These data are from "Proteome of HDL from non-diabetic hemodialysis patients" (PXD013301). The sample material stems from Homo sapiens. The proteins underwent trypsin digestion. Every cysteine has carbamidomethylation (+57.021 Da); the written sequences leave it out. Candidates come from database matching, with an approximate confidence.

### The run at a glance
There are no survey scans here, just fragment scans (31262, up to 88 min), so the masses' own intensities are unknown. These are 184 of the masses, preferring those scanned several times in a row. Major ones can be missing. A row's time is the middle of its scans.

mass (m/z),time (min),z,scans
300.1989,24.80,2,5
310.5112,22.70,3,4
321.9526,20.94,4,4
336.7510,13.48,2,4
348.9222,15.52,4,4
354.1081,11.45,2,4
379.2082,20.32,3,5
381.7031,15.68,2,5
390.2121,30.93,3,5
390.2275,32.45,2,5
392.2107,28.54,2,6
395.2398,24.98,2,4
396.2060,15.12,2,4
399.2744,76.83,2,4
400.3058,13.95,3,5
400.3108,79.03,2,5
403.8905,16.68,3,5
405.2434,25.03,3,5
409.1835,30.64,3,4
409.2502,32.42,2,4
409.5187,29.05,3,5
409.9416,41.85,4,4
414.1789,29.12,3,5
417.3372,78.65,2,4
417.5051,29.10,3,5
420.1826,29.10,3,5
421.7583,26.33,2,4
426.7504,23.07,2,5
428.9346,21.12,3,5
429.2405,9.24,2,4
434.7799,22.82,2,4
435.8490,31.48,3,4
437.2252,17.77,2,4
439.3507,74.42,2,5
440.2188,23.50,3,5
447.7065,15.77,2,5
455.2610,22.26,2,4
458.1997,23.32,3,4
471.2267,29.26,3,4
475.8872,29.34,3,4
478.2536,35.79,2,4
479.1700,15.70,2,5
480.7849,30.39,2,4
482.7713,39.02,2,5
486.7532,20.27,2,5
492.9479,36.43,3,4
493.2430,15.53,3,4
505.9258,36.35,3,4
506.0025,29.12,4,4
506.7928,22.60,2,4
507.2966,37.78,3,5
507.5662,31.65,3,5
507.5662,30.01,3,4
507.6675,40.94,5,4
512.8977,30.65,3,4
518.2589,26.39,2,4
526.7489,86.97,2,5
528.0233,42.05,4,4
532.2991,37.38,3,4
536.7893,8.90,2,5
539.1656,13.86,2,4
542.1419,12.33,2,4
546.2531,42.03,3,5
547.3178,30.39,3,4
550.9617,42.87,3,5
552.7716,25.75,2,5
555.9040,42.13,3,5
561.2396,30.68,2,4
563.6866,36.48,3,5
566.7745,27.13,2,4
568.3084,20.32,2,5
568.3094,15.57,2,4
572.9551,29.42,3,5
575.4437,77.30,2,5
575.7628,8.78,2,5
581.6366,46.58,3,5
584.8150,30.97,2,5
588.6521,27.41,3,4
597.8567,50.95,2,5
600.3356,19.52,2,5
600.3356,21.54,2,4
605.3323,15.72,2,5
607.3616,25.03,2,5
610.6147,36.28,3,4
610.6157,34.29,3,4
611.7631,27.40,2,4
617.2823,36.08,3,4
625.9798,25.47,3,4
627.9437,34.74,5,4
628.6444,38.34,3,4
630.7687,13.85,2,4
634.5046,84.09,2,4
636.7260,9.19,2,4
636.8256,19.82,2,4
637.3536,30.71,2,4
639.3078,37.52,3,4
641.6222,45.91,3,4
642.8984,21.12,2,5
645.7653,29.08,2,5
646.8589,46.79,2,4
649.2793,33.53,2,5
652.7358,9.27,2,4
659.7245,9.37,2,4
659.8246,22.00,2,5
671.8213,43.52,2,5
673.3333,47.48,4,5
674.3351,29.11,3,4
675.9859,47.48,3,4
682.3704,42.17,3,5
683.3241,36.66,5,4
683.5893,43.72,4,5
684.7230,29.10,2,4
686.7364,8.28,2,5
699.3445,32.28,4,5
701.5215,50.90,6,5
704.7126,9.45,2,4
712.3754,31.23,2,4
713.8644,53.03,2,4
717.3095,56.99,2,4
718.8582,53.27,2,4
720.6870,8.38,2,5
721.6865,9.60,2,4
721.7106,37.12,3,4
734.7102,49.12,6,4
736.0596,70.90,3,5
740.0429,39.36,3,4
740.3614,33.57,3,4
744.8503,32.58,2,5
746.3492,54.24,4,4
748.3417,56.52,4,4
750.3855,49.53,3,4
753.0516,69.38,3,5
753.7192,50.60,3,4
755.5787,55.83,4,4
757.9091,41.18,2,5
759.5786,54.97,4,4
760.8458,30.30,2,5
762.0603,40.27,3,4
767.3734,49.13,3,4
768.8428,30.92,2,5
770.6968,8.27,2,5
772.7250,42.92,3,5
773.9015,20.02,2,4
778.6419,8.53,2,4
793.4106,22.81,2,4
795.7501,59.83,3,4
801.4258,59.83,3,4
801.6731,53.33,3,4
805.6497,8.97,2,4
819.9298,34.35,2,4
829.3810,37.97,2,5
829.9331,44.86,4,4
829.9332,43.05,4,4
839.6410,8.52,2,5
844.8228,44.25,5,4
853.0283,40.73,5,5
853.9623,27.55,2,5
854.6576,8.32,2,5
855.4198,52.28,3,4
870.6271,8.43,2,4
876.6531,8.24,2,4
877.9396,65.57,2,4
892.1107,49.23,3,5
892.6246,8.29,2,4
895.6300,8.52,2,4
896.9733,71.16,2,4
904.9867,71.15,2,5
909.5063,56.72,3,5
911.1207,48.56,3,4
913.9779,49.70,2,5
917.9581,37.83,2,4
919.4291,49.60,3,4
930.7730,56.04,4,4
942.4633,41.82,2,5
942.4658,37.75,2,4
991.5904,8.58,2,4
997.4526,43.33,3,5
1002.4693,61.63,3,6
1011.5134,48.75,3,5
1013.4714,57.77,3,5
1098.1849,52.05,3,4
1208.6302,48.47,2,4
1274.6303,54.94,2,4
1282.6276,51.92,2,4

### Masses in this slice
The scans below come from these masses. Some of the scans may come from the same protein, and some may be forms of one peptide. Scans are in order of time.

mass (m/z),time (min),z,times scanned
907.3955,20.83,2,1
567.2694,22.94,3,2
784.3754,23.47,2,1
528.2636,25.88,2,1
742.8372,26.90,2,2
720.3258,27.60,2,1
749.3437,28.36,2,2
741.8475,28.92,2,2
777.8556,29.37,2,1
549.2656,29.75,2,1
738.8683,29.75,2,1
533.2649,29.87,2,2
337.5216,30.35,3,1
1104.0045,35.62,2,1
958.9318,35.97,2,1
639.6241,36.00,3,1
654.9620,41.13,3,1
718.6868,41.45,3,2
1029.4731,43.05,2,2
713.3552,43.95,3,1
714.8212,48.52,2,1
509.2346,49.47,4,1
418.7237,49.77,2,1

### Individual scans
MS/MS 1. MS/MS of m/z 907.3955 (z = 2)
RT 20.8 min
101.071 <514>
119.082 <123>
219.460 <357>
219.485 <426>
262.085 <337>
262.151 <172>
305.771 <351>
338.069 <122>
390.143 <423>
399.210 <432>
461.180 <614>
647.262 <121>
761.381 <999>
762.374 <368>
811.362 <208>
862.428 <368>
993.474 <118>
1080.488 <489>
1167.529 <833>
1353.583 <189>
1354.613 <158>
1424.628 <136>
Rank 1: TCQAWSSMTPHQHSR - confident
From: Apolipoprotein(a) (LPA, P08519) (or a close relative)
Marked peaks:
mz,ion
262.151,y2
399.210,y3
761.381,y6
862.428,y7
993.474,y8
1080.488,y9
1167.529,y10
1424.628,y12
262.085,b2
390.143,b3
461.180,b4
647.262,b5
101.071,Q immonium

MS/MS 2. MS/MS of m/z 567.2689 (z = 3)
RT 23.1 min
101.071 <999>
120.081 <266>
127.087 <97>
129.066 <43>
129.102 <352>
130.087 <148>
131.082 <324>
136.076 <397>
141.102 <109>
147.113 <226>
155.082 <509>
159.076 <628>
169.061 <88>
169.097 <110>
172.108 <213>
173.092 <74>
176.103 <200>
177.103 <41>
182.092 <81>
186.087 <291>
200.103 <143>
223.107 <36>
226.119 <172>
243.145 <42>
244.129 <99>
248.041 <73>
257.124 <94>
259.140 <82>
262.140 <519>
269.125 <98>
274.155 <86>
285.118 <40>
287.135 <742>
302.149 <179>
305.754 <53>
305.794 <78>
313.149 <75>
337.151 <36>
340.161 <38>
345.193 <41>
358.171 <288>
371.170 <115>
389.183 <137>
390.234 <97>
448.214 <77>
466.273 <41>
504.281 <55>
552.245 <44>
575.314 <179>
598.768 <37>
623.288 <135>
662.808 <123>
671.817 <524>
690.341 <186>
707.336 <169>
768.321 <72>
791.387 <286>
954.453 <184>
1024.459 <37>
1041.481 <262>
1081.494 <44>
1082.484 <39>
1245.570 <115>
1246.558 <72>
Rank 1: TGQAPGFSYTDANKN[Deamidated]K - confident
From: Cytochrome c (CYCS, P62894, Bos taurus), a common contaminant
Marked peaks:
mz,ion
147.113,y1
262.140,y2
390.234,y3
504.281,y4
575.314,y5
690.341,y6
791.387,y7
954.453,y8
1041.481,y9
1245.570,y11
623.288,y11^2
671.817,y12^2
707.336,y13^2
159.076,b2
287.135,b3
358.171,b4
129.102,y1-18
130.087,y1-17
244.129,y4-17^2
1024.459,y9-17
662.808,y12-18^2
269.125,b3-18
340.161,b4-18
131.082,a2
259.140,a3
127.087,internal-PG-28
141.102,internal-AP-28
155.082,internal-PG
169.097,internal-AP
172.108,internal-QA-28
186.087,internal-GQ
200.103,internal-QA
226.119,internal-APG
243.145,internal-NK
257.124,internal-GQA
302.149,internal-PGF
389.183,internal-PGFS
552.245,internal-PGFSY
101.071,Q immonium
120.081,F immonium
136.076,Y immonium

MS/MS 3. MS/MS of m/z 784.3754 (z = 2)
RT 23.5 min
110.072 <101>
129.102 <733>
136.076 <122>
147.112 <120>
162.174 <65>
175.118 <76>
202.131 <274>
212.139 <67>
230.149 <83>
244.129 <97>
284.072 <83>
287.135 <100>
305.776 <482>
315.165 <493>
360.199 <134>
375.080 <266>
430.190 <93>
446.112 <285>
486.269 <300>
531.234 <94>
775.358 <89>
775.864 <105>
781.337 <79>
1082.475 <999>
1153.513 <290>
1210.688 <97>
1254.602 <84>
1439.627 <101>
Rank 1: KTGQAPGFSYTDAN[Ammonia-loss]K - likely
From: Cytochrome c (CYCS, P62894, Bos taurus), a common contaminant, if the peptide is right
Marked peaks:
mz,ion
147.112,y1
244.129,y2
315.165,y3
430.190,y4
531.234,y5
781.337,y7
1082.475,y10
1153.513,y11
1439.627,y14
230.149,b2
486.269,b5
129.102,y1-18
212.139,b2-18
775.358,parent-18^2
775.864,parent-17^2
287.135,internal-TGQ
136.076,Y immonium

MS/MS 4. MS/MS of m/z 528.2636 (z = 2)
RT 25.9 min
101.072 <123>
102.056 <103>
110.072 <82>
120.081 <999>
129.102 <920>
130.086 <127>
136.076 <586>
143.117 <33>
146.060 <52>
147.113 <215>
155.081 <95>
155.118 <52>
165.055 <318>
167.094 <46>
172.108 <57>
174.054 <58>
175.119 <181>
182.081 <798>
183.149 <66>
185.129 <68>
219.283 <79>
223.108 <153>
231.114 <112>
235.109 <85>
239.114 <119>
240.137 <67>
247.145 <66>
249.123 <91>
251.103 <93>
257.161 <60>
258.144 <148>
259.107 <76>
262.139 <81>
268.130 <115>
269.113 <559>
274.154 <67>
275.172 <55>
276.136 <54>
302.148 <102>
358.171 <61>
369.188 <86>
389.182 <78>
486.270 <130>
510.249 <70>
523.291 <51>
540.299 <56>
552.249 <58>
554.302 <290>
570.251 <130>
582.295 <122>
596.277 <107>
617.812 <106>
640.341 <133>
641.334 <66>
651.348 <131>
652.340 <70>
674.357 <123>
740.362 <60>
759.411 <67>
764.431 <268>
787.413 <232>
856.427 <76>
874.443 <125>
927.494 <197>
Rank 1: KTGQAPGFSY - likely
From: Cytochrome c (CYCS, P62894, Bos taurus), a common contaminant, if the peptide is right
Marked peaks:
mz,ion
182.081,y1
269.113,y2
570.251,y5
486.270,b5
640.341,b7
787.413,b8
874.443,b9
251.103,y2-18
552.249,y5-18
856.427,b9-18
759.411,a8
302.148,internal-PGF
358.171,internal-TGQA
389.182,internal-PGFS
101.072,Q immonium
120.081,F immonium
136.076,Y immonium

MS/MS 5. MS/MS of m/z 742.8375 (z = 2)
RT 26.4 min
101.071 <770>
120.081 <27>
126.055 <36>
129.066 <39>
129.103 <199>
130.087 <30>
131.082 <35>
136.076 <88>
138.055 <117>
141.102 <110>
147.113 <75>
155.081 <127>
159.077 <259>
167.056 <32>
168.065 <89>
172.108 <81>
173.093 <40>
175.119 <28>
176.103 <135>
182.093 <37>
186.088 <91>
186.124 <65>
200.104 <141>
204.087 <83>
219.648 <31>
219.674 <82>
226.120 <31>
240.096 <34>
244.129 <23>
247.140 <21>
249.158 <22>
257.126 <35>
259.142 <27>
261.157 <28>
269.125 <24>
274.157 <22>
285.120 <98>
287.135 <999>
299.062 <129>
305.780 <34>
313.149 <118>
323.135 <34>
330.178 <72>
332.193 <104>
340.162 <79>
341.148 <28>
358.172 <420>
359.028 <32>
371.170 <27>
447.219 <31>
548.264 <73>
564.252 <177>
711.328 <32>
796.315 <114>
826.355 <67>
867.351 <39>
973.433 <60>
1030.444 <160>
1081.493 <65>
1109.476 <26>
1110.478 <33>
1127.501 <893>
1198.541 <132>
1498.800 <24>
Compared with scan 2, this peptide measures about 215.12 Da lighter. The peaks in common include that scan's b2, b3, b4 and y1. Moved by the same mass, divided by the ion's charge: scan 2's y9 to 826.355 (y7 here), y11 to 1030.444 (y9 here), y12^2 to 564.252 (y10^2 here).
Rank 1: TGQAPGFS[Formyl]YTDANK - probable
From: Cytochrome c (CYCS, P62894, Bos taurus), a common contaminant
Marked peaks:
mz,ion
147.113,y1
261.157,y2
332.193,y3
447.219,y4
548.264,y5
711.328,y6
826.355,y7
973.433,y8
1030.444,y9
1127.501,y10
564.252,y10^2
1198.541,y11
159.077,b2
287.135,b3
358.172,b4
129.103,y1-18
130.087,y1-17
244.129,y2-17
1109.476,y10-18
1110.478,y10-17
269.125,b3-18
340.162,b4-18
341.148,b4-17
131.082,a2
259.142,a3
330.178,a4
155.081,internal-PG
172.108,internal-QA-28
186.088,internal-GQ
200.104,internal-QA
226.120,internal-APG
257.126,internal-GQA
101.071,Q immonium
120.081,F immonium
136.076,Y immonium

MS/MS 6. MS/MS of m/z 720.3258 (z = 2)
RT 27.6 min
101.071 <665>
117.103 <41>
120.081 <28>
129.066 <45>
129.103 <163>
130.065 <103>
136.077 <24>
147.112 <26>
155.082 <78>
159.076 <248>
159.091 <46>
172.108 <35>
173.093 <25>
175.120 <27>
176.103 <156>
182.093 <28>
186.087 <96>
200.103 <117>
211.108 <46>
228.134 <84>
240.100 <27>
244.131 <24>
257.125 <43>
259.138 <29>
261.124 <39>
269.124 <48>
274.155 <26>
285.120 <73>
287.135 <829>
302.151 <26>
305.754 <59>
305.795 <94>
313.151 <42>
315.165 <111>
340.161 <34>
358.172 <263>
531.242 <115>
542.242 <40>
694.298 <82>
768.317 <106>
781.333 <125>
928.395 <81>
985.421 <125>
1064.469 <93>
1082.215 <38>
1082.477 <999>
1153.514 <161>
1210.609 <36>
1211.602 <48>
Compared with scan 5, this peptide measures about 45.02 Da lighter. The peaks in common include scan 5's b2, b3, b4 and y1. Moved by the same mass: that scan's y7 to 781.333, y8 to 928.395, y9 to 985.421, y10 to 1082.477, y11 to 1153.514.
Rank 1: TGQAPGFSYTDAN[Ammonia-loss]K - likely
From: Cytochrome c (CYCS, P62894, Bos taurus), a common contaminant, if the peptide is right
Marked peaks:
mz,ion
147.112,y1
244.131,y2
315.165,y3
531.242,y5
694.298,y6
781.333,y7
928.395,y8
985.421,y9
1082.477,y10
1153.514,y11
159.076,b2
287.135,b3
358.172,b4
129.103,y1-18
1064.469,y10-18
269.124,b3-18
340.161,b4-18
259.138,a3
155.082,internal-PG
172.108,internal-QA-28
186.087,internal-GQ
200.103,internal-QA
257.125,internal-GQA
302.151,internal-PGF
101.071,Q immonium
120.081,F immonium
136.077,Y immonium

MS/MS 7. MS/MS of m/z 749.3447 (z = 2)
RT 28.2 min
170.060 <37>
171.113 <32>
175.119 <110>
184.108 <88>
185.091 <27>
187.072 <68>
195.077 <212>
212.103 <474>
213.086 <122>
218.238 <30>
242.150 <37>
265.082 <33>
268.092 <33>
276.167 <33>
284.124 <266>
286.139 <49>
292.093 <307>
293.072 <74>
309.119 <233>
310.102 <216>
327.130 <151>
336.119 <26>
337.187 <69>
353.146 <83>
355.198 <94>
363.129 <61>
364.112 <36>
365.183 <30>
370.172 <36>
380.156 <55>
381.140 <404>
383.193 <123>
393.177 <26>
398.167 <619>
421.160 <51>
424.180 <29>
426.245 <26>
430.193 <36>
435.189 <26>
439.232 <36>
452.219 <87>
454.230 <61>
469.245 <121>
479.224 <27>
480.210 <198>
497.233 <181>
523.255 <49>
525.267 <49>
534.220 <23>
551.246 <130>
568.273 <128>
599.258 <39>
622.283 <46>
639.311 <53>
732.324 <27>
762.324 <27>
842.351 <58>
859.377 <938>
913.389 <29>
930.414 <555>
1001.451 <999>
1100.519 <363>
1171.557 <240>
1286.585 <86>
Rank 1: NPDAVAAPYCYTR - confident
From: Apolipoprotein(a) (LPA, P08519)
Marked peaks:
mz,ion
175.119,y1
276.167,y2
439.232,y3
599.258,y4
762.324,y5
859.377,y6
430.193,y6^2
930.414,y7
1001.451,y8
1100.519,y9
1171.557,y10
1286.585,y11
212.103,b2
327.130,b3
398.167,b4
497.233,b5
568.273,b6
639.311,b7
842.351,y6-17
913.389,y7-17
195.077,b2-17
309.119,b3-18
310.102,b3-17
380.156,b4-18
381.140,b4-17
479.224,b5-18
480.210,b5-17
551.246,b6-17
622.283,b7-17
184.108,a2
370.172,a4
171.113,internal-AV
185.091,internal-PD-28
187.072,internal-DA
213.086,internal-PD
242.150,internal-AVA
284.124,internal-PDA
286.139,internal-DAV
383.193,internal-PDAV
454.230,internal-PDAVA
525.267,internal-PDAVAA

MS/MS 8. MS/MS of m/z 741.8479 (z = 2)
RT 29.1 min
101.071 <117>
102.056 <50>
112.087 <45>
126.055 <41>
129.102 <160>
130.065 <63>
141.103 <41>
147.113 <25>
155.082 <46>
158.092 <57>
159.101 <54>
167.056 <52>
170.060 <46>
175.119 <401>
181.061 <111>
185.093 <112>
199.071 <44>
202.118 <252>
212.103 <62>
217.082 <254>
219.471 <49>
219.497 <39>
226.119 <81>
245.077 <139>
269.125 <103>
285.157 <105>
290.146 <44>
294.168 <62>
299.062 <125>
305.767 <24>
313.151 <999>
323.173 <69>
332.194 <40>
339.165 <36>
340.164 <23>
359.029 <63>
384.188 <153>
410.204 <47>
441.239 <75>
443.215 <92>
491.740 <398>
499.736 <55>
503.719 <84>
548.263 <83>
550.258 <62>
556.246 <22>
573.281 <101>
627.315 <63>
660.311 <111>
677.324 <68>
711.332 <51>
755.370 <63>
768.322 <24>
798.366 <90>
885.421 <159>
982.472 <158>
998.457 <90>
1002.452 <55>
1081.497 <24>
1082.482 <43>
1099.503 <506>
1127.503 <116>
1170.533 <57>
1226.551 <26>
Against scan 5, the neutral mass is about 1.98 Da lighter. The peaks in common include that scan's y1, y3, y5 and y6.
Rank 1: [Delta:H(2)C(2)]-TGQAPGFSYTDANK - probable
From: Cytochrome c (CYCS, P62894, Bos taurus), a common contaminant
Marked peaks:
mz,ion
147.113,y1
332.194,y3
548.263,y5
711.332,y6
798.366,y7
1002.452,y9
1099.503,y10
550.258,y10^2
1170.533,y11
185.093,b2
313.151,b3
384.188,b4
129.102,y1-18
1081.497,y10-18
1082.482,y10-17
285.157,a3
226.119,internal-APG
101.071,Q immonium

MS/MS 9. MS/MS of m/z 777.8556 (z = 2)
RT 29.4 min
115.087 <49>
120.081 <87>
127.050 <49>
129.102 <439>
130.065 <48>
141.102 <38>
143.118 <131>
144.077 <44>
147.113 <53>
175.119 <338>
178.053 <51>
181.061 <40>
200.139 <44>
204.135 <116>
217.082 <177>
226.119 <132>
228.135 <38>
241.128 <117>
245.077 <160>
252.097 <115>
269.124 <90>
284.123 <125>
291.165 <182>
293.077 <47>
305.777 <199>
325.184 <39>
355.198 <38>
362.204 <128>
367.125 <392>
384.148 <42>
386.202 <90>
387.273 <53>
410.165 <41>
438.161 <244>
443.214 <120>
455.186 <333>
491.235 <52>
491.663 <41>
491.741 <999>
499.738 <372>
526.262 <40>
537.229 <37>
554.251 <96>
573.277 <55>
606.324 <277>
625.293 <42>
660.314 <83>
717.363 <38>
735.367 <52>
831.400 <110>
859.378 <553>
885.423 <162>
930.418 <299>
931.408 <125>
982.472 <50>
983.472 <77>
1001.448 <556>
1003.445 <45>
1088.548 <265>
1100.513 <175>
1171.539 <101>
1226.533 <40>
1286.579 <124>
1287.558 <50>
Rank 1: no reliable match

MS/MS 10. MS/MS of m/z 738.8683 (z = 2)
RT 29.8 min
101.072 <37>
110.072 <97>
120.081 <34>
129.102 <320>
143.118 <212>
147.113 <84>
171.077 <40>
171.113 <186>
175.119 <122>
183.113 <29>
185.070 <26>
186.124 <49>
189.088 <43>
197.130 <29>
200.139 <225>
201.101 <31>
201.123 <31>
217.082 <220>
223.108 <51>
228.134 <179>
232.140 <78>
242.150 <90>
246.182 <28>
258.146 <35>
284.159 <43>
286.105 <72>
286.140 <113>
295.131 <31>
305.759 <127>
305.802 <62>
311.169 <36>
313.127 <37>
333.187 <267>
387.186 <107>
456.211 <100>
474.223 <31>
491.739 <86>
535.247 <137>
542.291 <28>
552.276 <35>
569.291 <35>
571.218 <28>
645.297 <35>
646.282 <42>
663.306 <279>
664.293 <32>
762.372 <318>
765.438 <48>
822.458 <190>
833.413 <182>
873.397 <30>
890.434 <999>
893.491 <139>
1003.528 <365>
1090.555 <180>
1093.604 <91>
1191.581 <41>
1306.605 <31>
Rank 1: GLDTSLGAVQSDTGR - confident
From: Mucosal addressin cell adhesion molecule 1 (MADCAM1, Q13477)
Marked peaks:
mz,ion
175.119,y1
232.140,y2
333.187,y3
535.247,y5
663.306,y6
762.372,y7
833.413,y8
890.434,y9
1003.528,y10
1090.555,y11
1191.581,y12
1306.605,y13
171.113,b2
286.140,b3
387.186,b4
474.223,b5
645.297,y6-18
646.282,y6-17
873.397,y9-17
456.211,b5-18
569.291,b6-18
143.118,a2
258.146,a3
171.077,internal-TS-18
183.113,internal-SL-18
189.088,internal-TS
200.139,internal-VQ-28
201.123,internal-SL
217.082,internal-DT
228.134,internal-VQ
242.150,internal-LGA
101.072,Q immonium

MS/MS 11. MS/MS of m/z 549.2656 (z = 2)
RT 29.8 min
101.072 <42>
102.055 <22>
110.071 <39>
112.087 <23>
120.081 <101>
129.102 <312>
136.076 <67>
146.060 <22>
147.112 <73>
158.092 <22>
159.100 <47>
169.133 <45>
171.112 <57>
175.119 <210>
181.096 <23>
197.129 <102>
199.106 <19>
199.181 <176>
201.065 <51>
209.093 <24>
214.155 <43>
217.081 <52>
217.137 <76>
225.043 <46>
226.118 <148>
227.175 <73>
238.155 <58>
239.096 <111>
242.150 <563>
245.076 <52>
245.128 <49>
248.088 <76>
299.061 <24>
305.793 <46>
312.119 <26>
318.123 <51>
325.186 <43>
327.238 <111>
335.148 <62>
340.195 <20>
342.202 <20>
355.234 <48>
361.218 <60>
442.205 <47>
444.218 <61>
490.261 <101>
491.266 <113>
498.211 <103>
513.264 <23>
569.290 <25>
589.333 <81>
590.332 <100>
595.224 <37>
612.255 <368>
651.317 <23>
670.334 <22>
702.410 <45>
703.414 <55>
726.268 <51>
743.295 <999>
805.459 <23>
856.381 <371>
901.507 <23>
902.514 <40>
Rank 1: AGLIMNYCR - confident
From: Apolipoprotein(a) (LPA, P08519)
Marked peaks:
mz,ion
175.119,y1
335.148,y2
498.211,y3
612.255,y4
743.295,y5
856.381,y6
242.150,b3
355.234,b4
158.092,y1-17
318.123,y2-17
595.224,y4-17
726.268,y5-17
101.072,a2
214.155,a3
327.238,a4
171.112,internal-GL
199.181,internal-LI-28
227.175,internal-LI
112.087,R-17 immonium
136.076,Y immonium

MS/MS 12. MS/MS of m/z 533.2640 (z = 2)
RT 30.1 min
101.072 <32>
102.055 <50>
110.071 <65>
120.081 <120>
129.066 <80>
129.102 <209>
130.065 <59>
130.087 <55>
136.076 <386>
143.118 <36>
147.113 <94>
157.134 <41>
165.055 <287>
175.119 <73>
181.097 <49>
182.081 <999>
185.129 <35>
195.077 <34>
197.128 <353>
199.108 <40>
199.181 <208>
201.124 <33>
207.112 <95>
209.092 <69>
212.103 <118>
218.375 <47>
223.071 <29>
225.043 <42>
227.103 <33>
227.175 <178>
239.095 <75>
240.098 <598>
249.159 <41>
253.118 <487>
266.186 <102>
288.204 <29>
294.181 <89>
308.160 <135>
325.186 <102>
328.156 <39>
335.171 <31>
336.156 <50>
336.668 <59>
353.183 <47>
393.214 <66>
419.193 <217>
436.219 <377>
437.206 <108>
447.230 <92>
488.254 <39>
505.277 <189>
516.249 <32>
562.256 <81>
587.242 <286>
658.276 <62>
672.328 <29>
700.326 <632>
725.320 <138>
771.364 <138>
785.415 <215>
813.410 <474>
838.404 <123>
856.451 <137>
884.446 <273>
Rank 1: GEREDLIAY - probable
From: Cytochrome c (CYCS, P62894, Bos taurus), a common contaminant
Marked peaks:
mz,ion
182.081,y1
253.118,y2
587.242,b5
700.326,b6
813.410,b7
884.446,b8
672.328,a6
785.415,a7
856.451,a8
102.055,E immonium
136.076,Y immonium

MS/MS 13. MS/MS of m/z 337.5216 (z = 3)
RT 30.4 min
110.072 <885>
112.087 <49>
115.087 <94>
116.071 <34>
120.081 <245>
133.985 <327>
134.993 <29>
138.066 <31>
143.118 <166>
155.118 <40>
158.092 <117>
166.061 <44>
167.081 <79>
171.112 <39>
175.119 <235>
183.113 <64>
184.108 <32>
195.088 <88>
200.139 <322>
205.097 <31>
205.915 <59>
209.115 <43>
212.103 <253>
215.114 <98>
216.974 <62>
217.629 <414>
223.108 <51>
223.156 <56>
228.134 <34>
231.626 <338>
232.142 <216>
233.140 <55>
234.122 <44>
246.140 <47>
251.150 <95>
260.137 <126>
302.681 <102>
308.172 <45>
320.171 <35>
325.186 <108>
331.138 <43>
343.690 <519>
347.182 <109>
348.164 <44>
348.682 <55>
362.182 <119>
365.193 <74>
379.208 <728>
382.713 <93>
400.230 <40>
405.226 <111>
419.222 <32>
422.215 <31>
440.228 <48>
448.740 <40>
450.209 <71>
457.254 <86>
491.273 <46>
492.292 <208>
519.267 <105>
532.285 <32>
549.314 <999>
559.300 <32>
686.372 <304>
Rank 1: PNLHGLFGR - confident
From: Cytochrome c (CYCS, P62894, Bos taurus), a common contaminant
Marked peaks:
mz,ion
175.119,y1
232.142,y2
379.208,y3
492.292,y4
549.314,y5
686.372,y6
343.690,y6^2
400.230,y7^2
457.254,y8^2
212.103,b2
325.186,b3
231.626,b4^2
519.267,b5
260.137,b5^2
158.092,y1-17
215.114,y2-17
362.182,y3-17
532.285,y5-17
448.740,y8-17^2
184.108,a2
491.273,a5
143.118,internal-GL-28
171.112,internal-GL
195.088,internal-HG
200.139,internal-NL-28
205.097,internal-FG
223.156,internal-LH-28
228.134,internal-NL
251.150,internal-LH
308.172,internal-LHG
365.193,internal-NLH
422.215,internal-NLHG
110.072,H immonium
112.087,R-17 immonium
120.081,F immonium

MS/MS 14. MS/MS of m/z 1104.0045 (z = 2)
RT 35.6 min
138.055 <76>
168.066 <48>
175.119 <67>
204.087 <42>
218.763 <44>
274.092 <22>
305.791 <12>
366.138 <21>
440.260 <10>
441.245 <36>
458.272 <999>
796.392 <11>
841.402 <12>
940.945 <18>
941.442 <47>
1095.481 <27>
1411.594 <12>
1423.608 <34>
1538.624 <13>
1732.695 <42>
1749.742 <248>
Rank 1: NPDAEIRPWCYTMDPSVR - possible
From: Apolipoprotein(a) (LPA, P08519), if the peptide is right
Marked peaks:
mz,ion
175.119,y1
458.272,y4
1411.594,y11
940.945,y15^2
796.392,b7
1749.742,b14
440.260,y4-18
441.245,y4-17
1732.695,b14-17
1095.481,parent-17^2

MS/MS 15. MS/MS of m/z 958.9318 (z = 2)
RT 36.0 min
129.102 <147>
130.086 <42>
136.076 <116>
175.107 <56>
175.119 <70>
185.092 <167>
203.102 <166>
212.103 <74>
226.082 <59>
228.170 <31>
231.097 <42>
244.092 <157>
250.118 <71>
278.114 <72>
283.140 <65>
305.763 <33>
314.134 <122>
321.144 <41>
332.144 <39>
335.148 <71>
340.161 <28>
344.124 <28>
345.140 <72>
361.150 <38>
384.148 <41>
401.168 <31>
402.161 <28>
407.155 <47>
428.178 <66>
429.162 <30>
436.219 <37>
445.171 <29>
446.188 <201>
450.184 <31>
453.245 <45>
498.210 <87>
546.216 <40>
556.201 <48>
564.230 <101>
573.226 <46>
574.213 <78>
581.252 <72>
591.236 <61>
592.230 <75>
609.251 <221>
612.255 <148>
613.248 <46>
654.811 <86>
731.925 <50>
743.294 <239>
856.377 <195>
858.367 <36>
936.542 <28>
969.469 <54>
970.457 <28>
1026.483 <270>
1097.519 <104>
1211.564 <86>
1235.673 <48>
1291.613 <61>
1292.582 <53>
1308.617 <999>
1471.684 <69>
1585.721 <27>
Relative to scan 11, this peptide measures about 819.33 Da heavier. The peaks in common include that scan's y1, y2, y3, y4, y5 and y6.
Rank 1: TTENYPNAGLIMNYCR - confident
From: Apolipoprotein(a) (LPA, P08519)
Marked peaks:
mz,ion
175.119,y1
335.148,y2
498.210,y3
612.255,y4
743.294,y5
856.377,y6
969.469,y7
1026.483,y8
1097.519,y9
1211.564,y10
1308.617,y11
654.811,y11^2
1471.684,y12
1585.721,y13
203.102,b2
332.144,b3
446.188,b4
609.251,b5
185.092,b2-18
314.134,b3-18
428.178,b4-18
429.162,b4-17
591.236,b5-18
592.230,b5-17
175.107,a2
581.252,a5
212.103,internal-PN
226.082,internal-EN-18
231.097,internal-TE
244.092,internal-EN
250.118,internal-NY-28
278.114,internal-NY
283.140,internal-PNA
340.161,internal-PNAG
345.140,internal-TEN
407.155,internal-ENY
453.245,internal-PNAGL
136.076,Y immonium

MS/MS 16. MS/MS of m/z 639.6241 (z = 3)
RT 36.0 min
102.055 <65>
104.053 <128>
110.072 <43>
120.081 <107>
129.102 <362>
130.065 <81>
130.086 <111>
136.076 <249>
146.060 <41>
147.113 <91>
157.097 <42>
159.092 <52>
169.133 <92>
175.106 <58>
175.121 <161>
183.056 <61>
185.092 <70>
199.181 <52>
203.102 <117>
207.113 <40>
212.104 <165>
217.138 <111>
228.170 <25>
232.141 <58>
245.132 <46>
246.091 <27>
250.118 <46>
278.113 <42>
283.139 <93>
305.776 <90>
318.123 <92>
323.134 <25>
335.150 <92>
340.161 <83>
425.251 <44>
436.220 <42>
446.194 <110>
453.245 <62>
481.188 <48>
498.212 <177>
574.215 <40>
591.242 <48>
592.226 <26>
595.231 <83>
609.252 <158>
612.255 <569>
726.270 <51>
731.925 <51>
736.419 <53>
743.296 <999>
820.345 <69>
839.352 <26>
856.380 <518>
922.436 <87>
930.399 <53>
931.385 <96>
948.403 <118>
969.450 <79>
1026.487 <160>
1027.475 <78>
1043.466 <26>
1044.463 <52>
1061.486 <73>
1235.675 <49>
The same neutral mass as scan 15, in a different charge state and at about the same time. Recurring here: that scan's b5, y1, y2, y3, y4, y5, y6 and y8.
Rank 1: TTENYPNAGLIMNYCR - confident
From: Apolipoprotein(a) (LPA, P08519)
Marked peaks:
mz,ion
175.121,y1
335.150,y2
498.212,y3
612.255,y4
743.296,y5
856.380,y6
1026.487,y8
203.102,b2
446.194,b4
609.252,b5
820.345,b7
948.403,b9
1061.486,b10
318.123,y2-17
481.188,y3-17
595.231,y4-17
726.270,y5-17
839.352,y6-17
185.092,b2-18
591.242,b5-18
592.226,b5-17
930.399,b9-18
931.385,b9-17
1044.463,b10-17
175.106,a2
212.104,internal-PN
217.138,internal-IM-28
245.132,internal-IM
246.091,internal-MN
250.118,internal-NY-28
278.113,internal-NY
283.139,internal-PNA
340.161,internal-PNAG
453.245,internal-PNAGL
102.055,E immonium
104.053,M immonium
136.076,Y immonium

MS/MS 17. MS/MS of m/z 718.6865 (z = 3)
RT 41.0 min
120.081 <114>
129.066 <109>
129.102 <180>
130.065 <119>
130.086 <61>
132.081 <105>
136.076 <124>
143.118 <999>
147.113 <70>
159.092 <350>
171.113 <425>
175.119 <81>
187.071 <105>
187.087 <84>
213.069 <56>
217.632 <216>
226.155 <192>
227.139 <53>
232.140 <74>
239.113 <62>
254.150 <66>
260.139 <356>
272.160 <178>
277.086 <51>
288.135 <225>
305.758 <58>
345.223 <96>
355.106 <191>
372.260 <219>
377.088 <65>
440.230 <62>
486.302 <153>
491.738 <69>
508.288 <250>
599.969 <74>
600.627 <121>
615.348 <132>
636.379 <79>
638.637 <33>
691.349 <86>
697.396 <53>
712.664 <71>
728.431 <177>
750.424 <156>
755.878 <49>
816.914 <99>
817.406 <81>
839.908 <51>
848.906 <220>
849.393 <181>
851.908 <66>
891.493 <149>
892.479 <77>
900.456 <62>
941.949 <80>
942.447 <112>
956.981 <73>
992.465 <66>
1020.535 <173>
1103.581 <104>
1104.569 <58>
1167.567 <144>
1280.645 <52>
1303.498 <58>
Rank 1: GITWGEETLM[Oxidation]EYLENPKK - confident
From: Cytochrome c (CYCS, P62894, Bos taurus), a common contaminant
Marked peaks:
mz,ion
147.113,y1
372.260,y3
486.302,y4
615.348,y5
728.431,y6
891.493,y7
1020.535,y8
1167.567,y9
1280.645,y10
691.349,y11^2
755.878,y12^2
848.906,y14^2
941.949,y15^2
992.465,y16^2
171.113,b2
272.160,b3
129.102,y1-18
130.086,y1-17
816.914,y14-64^2
839.908,y14-18^2
254.150,b3-18
440.230,b4-18
143.118,a2
187.071,internal-GE
226.155,internal-PK
260.139,internal-TW-28
277.086,internal-M[Oxidation]E
288.135,internal-TW
136.076,Y immonium
159.092,W immonium
942.447,y15^2 M+1

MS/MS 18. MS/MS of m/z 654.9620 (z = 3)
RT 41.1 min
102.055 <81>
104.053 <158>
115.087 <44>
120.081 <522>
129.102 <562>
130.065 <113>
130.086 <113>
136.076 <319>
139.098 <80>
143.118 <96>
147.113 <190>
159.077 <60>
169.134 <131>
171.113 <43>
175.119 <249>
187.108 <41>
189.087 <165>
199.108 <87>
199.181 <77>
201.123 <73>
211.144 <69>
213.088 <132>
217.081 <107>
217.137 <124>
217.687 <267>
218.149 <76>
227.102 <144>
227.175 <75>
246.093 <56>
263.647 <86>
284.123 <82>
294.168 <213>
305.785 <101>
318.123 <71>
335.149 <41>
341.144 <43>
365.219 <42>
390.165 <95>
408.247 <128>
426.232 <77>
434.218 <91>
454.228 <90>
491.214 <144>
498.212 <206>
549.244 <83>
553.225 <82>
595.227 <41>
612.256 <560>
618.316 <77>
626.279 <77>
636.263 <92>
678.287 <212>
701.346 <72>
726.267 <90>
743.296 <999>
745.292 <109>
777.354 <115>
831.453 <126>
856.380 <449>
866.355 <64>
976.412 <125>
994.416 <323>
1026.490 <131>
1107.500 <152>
Against scan 11, this peptide measures about 865.35 Da heavier. Recurring here: scan 11's y1, y2, y3, y4, y5 and y6. Shifted by that mass: scan 11's b3 to 1107.500 (b10 here).
Rank 1: TPEYYPN[Deamidated]AGLIMNYCR - probable
From: Apolipoprotein(a) (LPA, P08519)
Marked peaks:
mz,ion
175.119,y1
335.149,y2
498.212,y3
612.256,y4
743.296,y5
856.380,y6
1026.490,y8
199.108,b2
491.214,b4
866.355,b7
994.416,b9
1107.500,b10
318.123,y2-17
595.227,y4-17
726.267,y5-17
636.263,b5-18
976.412,b9-18
171.113,a2
199.181,internal-LI-28
213.088,internal-PN[Deamidated]
227.102,internal-PE
227.175,internal-LI
246.093,internal-MN
284.123,internal-PN[Deamidated]A
341.144,internal-PN[Deamidated]AG
390.165,internal-PEY
454.228,internal-PN[Deamidated]AGL
553.225,internal-PEYY
102.055,E immonium
104.053,M immonium
136.076,Y immonium

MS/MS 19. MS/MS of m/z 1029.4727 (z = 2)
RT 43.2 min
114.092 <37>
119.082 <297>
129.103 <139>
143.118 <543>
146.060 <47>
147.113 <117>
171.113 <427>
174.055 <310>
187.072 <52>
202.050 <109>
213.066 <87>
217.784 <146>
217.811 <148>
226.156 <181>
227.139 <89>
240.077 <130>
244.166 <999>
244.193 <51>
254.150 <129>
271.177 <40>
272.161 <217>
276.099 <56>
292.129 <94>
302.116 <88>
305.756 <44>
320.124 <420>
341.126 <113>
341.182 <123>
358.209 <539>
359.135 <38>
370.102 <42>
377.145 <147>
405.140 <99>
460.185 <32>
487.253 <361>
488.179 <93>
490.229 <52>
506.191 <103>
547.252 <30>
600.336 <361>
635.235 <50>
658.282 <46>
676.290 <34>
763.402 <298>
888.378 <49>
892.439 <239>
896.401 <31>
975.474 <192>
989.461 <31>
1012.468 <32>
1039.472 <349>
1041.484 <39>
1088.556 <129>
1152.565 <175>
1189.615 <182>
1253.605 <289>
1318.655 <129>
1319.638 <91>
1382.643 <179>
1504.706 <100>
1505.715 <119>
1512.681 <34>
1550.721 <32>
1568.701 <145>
Compared with scan 17, the neutral mass is about 96.11 Da lighter. Shared peaks include scan 17's b2, b3 and y1.
Rank 1: GITW[Dioxidation]GEETLM[Oxidation]EYLENPK - probable
From: Cytochrome c (CYCS, P62894, Bos taurus), a common contaminant
Marked peaks:
mz,ion
147.113,y1
244.166,y2
358.209,y3
487.253,y4
600.336,y5
763.402,y6
892.439,y7
1039.472,y8
1152.565,y9
1253.605,y10
1382.643,y11
1568.701,y13
171.113,b2
272.161,b3
490.229,b4
547.252,b5
676.290,b6
129.103,y1-18
226.156,y2-18
227.139,y2-17
341.182,y3-17
975.474,y8-64
1088.556,y9-64
1189.615,y10-64
1318.655,y11-64
1550.721,y13-18
254.150,b3-18
658.282,b6-18
888.378,b8-18
143.118,a2
187.072,internal-GE
276.099,internal-W[Dioxidation]G
292.129,internal-TW[Dioxidation]-28
302.116,internal-TW[Dioxidation]-18
320.124,internal-TW[Dioxidation]
359.135,internal-TW[Dioxidation]G-18
377.145,internal-TW[Dioxidation]G
405.140,internal-W[Dioxidation]GE
506.191,internal-TW[Dioxidation]GE

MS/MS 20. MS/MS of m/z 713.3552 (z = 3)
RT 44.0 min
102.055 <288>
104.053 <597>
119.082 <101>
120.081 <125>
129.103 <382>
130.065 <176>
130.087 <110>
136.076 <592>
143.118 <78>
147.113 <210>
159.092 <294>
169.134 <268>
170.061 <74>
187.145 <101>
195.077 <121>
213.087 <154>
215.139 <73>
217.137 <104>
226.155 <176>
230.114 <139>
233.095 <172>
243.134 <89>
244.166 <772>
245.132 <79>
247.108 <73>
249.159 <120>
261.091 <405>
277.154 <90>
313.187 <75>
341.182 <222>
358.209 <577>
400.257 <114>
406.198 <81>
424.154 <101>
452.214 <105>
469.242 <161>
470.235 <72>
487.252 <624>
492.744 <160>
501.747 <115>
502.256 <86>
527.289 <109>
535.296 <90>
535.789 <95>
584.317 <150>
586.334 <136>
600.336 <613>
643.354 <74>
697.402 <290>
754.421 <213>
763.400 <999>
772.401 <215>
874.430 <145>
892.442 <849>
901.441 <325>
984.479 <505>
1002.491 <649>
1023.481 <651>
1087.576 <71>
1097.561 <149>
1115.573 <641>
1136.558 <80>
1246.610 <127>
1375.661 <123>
Compared with scan 19, the neutral mass is about 80.11 Da heavier. The peaks in common include scan 19's y1, y2, y3, y4, y5, y6 and y7.
Rank 1: KGITWGEETLMEYLENPK - confident
From: Cytochrome c (CYCS, P62894, Bos taurus), a common contaminant
Marked peaks:
mz,ion
147.113,y1
244.166,y2
358.209,y3
487.252,y4
600.336,y5
763.400,y6
892.442,y7
1023.481,y8
1136.558,y9
400.257,b4
586.334,b5
643.354,b6
772.401,b7
901.441,b8
1002.491,b9
501.747,b9^2
1115.573,b10
1246.610,b11
1375.661,b12
129.103,y1-18
130.087,y1-17
226.155,y2-18
341.182,y3-17
469.242,y4-18
874.430,y7-18
984.479,b9-18
492.744,b9-18^2
1097.561,b10-18
1087.576,a10
187.145,internal-IT-28
215.139,internal-IT
217.137,internal-LM-28
233.095,internal-ME-28
243.134,internal-LE
245.132,internal-LM
249.159,internal-YL-28
261.091,internal-ME
277.154,internal-YL
406.198,internal-EYL
424.154,internal-MEY
102.055,E immonium
104.053,M immonium
136.076,Y immonium
159.092,W immonium

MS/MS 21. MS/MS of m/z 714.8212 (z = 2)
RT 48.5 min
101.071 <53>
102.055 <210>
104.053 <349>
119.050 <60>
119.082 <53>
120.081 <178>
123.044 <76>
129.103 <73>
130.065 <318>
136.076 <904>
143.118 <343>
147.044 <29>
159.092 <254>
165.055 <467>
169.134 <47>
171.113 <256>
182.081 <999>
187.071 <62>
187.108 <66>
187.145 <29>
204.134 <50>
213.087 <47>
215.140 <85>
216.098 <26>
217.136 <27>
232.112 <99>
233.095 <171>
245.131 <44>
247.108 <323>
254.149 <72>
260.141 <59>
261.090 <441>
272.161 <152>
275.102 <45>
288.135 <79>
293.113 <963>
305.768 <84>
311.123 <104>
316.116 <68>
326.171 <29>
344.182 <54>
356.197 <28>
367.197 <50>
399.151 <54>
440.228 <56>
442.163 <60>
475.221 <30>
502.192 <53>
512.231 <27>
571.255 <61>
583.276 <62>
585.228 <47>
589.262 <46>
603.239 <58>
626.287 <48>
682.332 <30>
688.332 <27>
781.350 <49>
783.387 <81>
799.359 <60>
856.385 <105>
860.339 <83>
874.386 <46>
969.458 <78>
Against scan 17, this peptide measures about 725.41 Da lighter. Shared peaks include scan 17's b2 and b3. Shifted by that mass: that scan's y9 to 442.163 (y3 here).
Rank 1: GITWGEETLMEY - confident
From: Cytochrome c (CYCS, P62894, Bos taurus), a common contaminant
Marked peaks:
mz,ion
182.081,y1
311.123,y2
442.163,y3
171.113,b2
272.161,b3
874.386,b8
293.113,y2-18
254.149,b3-18
440.228,b4-18
626.287,b6-18
856.385,b8-18
969.458,b9-18
143.118,a2
187.071,internal-GE
187.145,internal-IT-28
215.140,internal-IT
217.136,internal-LM-28
233.095,internal-ME-28
245.131,internal-LM
260.141,internal-TW-28
261.090,internal-ME
288.135,internal-TW
316.116,internal-GEE
326.171,internal-ETL-18
344.182,internal-ETL
475.221,internal-ETLM
502.192,internal-WGEE
102.055,E immonium
104.053,M immonium
136.076,Y immonium
159.092,W immonium

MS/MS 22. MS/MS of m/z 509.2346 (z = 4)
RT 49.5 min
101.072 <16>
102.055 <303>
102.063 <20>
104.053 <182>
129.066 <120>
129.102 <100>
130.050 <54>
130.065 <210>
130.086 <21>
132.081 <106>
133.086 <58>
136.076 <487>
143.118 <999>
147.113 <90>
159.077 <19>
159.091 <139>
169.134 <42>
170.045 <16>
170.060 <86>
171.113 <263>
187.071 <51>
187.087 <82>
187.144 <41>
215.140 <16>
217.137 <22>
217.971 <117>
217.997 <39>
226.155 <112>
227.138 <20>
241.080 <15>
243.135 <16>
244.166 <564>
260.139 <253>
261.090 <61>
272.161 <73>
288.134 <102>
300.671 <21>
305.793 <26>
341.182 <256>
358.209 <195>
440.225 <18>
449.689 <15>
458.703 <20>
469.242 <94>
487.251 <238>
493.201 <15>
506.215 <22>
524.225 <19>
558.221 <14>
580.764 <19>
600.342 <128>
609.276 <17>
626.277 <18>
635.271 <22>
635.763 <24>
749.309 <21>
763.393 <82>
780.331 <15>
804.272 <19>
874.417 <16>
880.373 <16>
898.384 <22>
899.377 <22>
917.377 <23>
Relative to scan 20, the neutral mass is about 104.13 Da lighter. Shared peaks include that scan's y1, y2, y3, y4 and y6.
Rank 1: GITWGEETLMEYLENPK and an aluminium ion in place of three protons (+23.958 Da), position not fixed by the fragments - probable
From: Cytochrome c (CYCS, P62894, Bos taurus), a common contaminant
Marked peaks:
mz,ion
147.113,y1
244.166,y2
358.209,y3
487.251,y4
300.671,y5^2
763.393,y6
458.703,y7^2
524.225,y8^2
580.764,y9^2
171.113,b2
272.161,b3
129.102,y1-18
130.086,y1-17
226.155,y2-18
227.138,y2-17
341.182,y3-17
469.242,y4-18
898.384,y7-18
899.377,y7-17
780.331,y13-17^2
440.225,b4-18
143.118,a2
159.077,internal-GE-28
187.071,internal-GE
187.144,internal-IT-28
215.140,internal-IT
243.135,internal-LE
260.139,internal-TW-28
288.134,internal-TW
102.055,E immonium
104.053,M immonium
136.076,Y immonium
159.091,W immonium

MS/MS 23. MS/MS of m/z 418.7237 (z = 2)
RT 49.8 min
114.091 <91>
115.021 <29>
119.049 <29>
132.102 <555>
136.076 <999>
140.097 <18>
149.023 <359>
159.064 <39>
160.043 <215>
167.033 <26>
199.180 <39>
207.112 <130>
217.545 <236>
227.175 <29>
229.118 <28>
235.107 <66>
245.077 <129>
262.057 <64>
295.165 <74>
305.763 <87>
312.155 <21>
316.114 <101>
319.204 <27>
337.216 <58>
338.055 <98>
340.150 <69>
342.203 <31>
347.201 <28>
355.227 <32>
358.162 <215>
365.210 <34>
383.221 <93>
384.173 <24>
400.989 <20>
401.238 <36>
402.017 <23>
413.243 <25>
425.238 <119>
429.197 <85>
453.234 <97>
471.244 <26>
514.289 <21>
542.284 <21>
Rank 1: EDLIAYL - probable
From: Cytochrome c (CYCS, P62894, Bos taurus), a common contaminant
Marked peaks:
mz,ion
132.102,y1
295.165,y2
245.077,b2
358.162,b3
471.244,b4
542.284,b5
114.091,y1-18
340.150,b3-18
453.234,b4-18
514.289,a5
199.180,internal-LI-28
207.112,internal-AY-28
227.175,internal-LI
229.118,internal-DL
235.107,internal-AY
342.203,internal-DLI
136.076,Y immonium

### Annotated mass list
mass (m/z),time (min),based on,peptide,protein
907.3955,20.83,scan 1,TCQAWSSMTPHQHSR,LPA (or a close relative)
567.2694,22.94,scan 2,TGQAPGFSYTDANKN[Deamidated]K,"CYCS of Bos taurus, a contaminant"
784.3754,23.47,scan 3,KTGQAPGFSYTDAN[Ammonia-loss]K (uncertain),"CYCS of Bos taurus, a contaminant, if the peptide is right"
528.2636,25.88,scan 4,KTGQAPGFSY (uncertain),"CYCS of Bos taurus, a contaminant, if the peptide is right"
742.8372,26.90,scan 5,TGQAPGFS[Formyl]YTDANK,"CYCS of Bos taurus, a contaminant"
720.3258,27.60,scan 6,TGQAPGFSYTDAN[Ammonia-loss]K (uncertain),"CYCS of Bos taurus, a contaminant, if the peptide is right"
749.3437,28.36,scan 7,NPDAVAAPYCYTR,LPA
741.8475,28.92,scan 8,[Delta:H(2)C(2)]-TGQAPGFSYTDANK,"CYCS of Bos taurus, a contaminant"
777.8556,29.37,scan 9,unassigned,-
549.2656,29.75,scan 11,AGLIMNYCR,LPA
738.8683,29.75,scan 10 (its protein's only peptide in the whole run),GLDTSLGAVQSDTGR,MADCAM1 (rests on one peptide)
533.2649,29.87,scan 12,GEREDLIAY,"CYCS of Bos taurus, a contaminant"
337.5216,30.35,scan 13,PNLHGLFGR,"CYCS of Bos taurus, a contaminant"
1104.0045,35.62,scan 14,NPDAEIRPWCYTMDPSVR (uncertain),"LPA, if the peptide is right"
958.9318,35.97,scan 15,TTENYPNAGLIMNYCR,LPA
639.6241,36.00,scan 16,TTENYPNAGLIMNYCR,LPA
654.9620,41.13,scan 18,TPEYYPN[Deamidated]AGLIMNYCR,LPA
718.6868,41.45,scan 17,GITWGEETLM[Oxidation]EYLENPKK,"CYCS of Bos taurus, a contaminant"
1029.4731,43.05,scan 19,GITW[Dioxidation]GEETLM[Oxidation]EYLENPK,"CYCS of Bos taurus, a contaminant"
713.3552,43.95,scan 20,KGITWGEETLMEYLENPK,"CYCS of Bos taurus, a contaminant"
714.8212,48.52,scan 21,GITWGEETLMEY,"CYCS of Bos taurus, a contaminant"
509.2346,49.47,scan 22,GITWGEETLMEYLENPK with an aluminium ion in place of three protons (+23.958 Da); the site is not settled,"CYCS of Bos taurus, a contaminant"
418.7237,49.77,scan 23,EDLIAYL,"CYCS of Bos taurus, a contaminant"

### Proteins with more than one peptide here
- Scans 1, 7, 11, 15, 16 and 18: 5 peptides of Apolipoprotein(a) (LPA, P08519). These scans cover residues 63-91, 177-192 and 1074-1088 of its 2040 residues. 1 of the peptides could also come from a close relative. Scan 14 may belong here too.
- Scans 2, 5, 8, 12, 13, 17, 19, 20, 21, 22 and 23: 9 peptides of Cytochrome c (CYCS, P62894, Bos taurus), a common contaminant. These scans cover residues 31-39, 41-74 and 90-99 of its 105 residues. Scans 3, 4 and 6 may belong here too.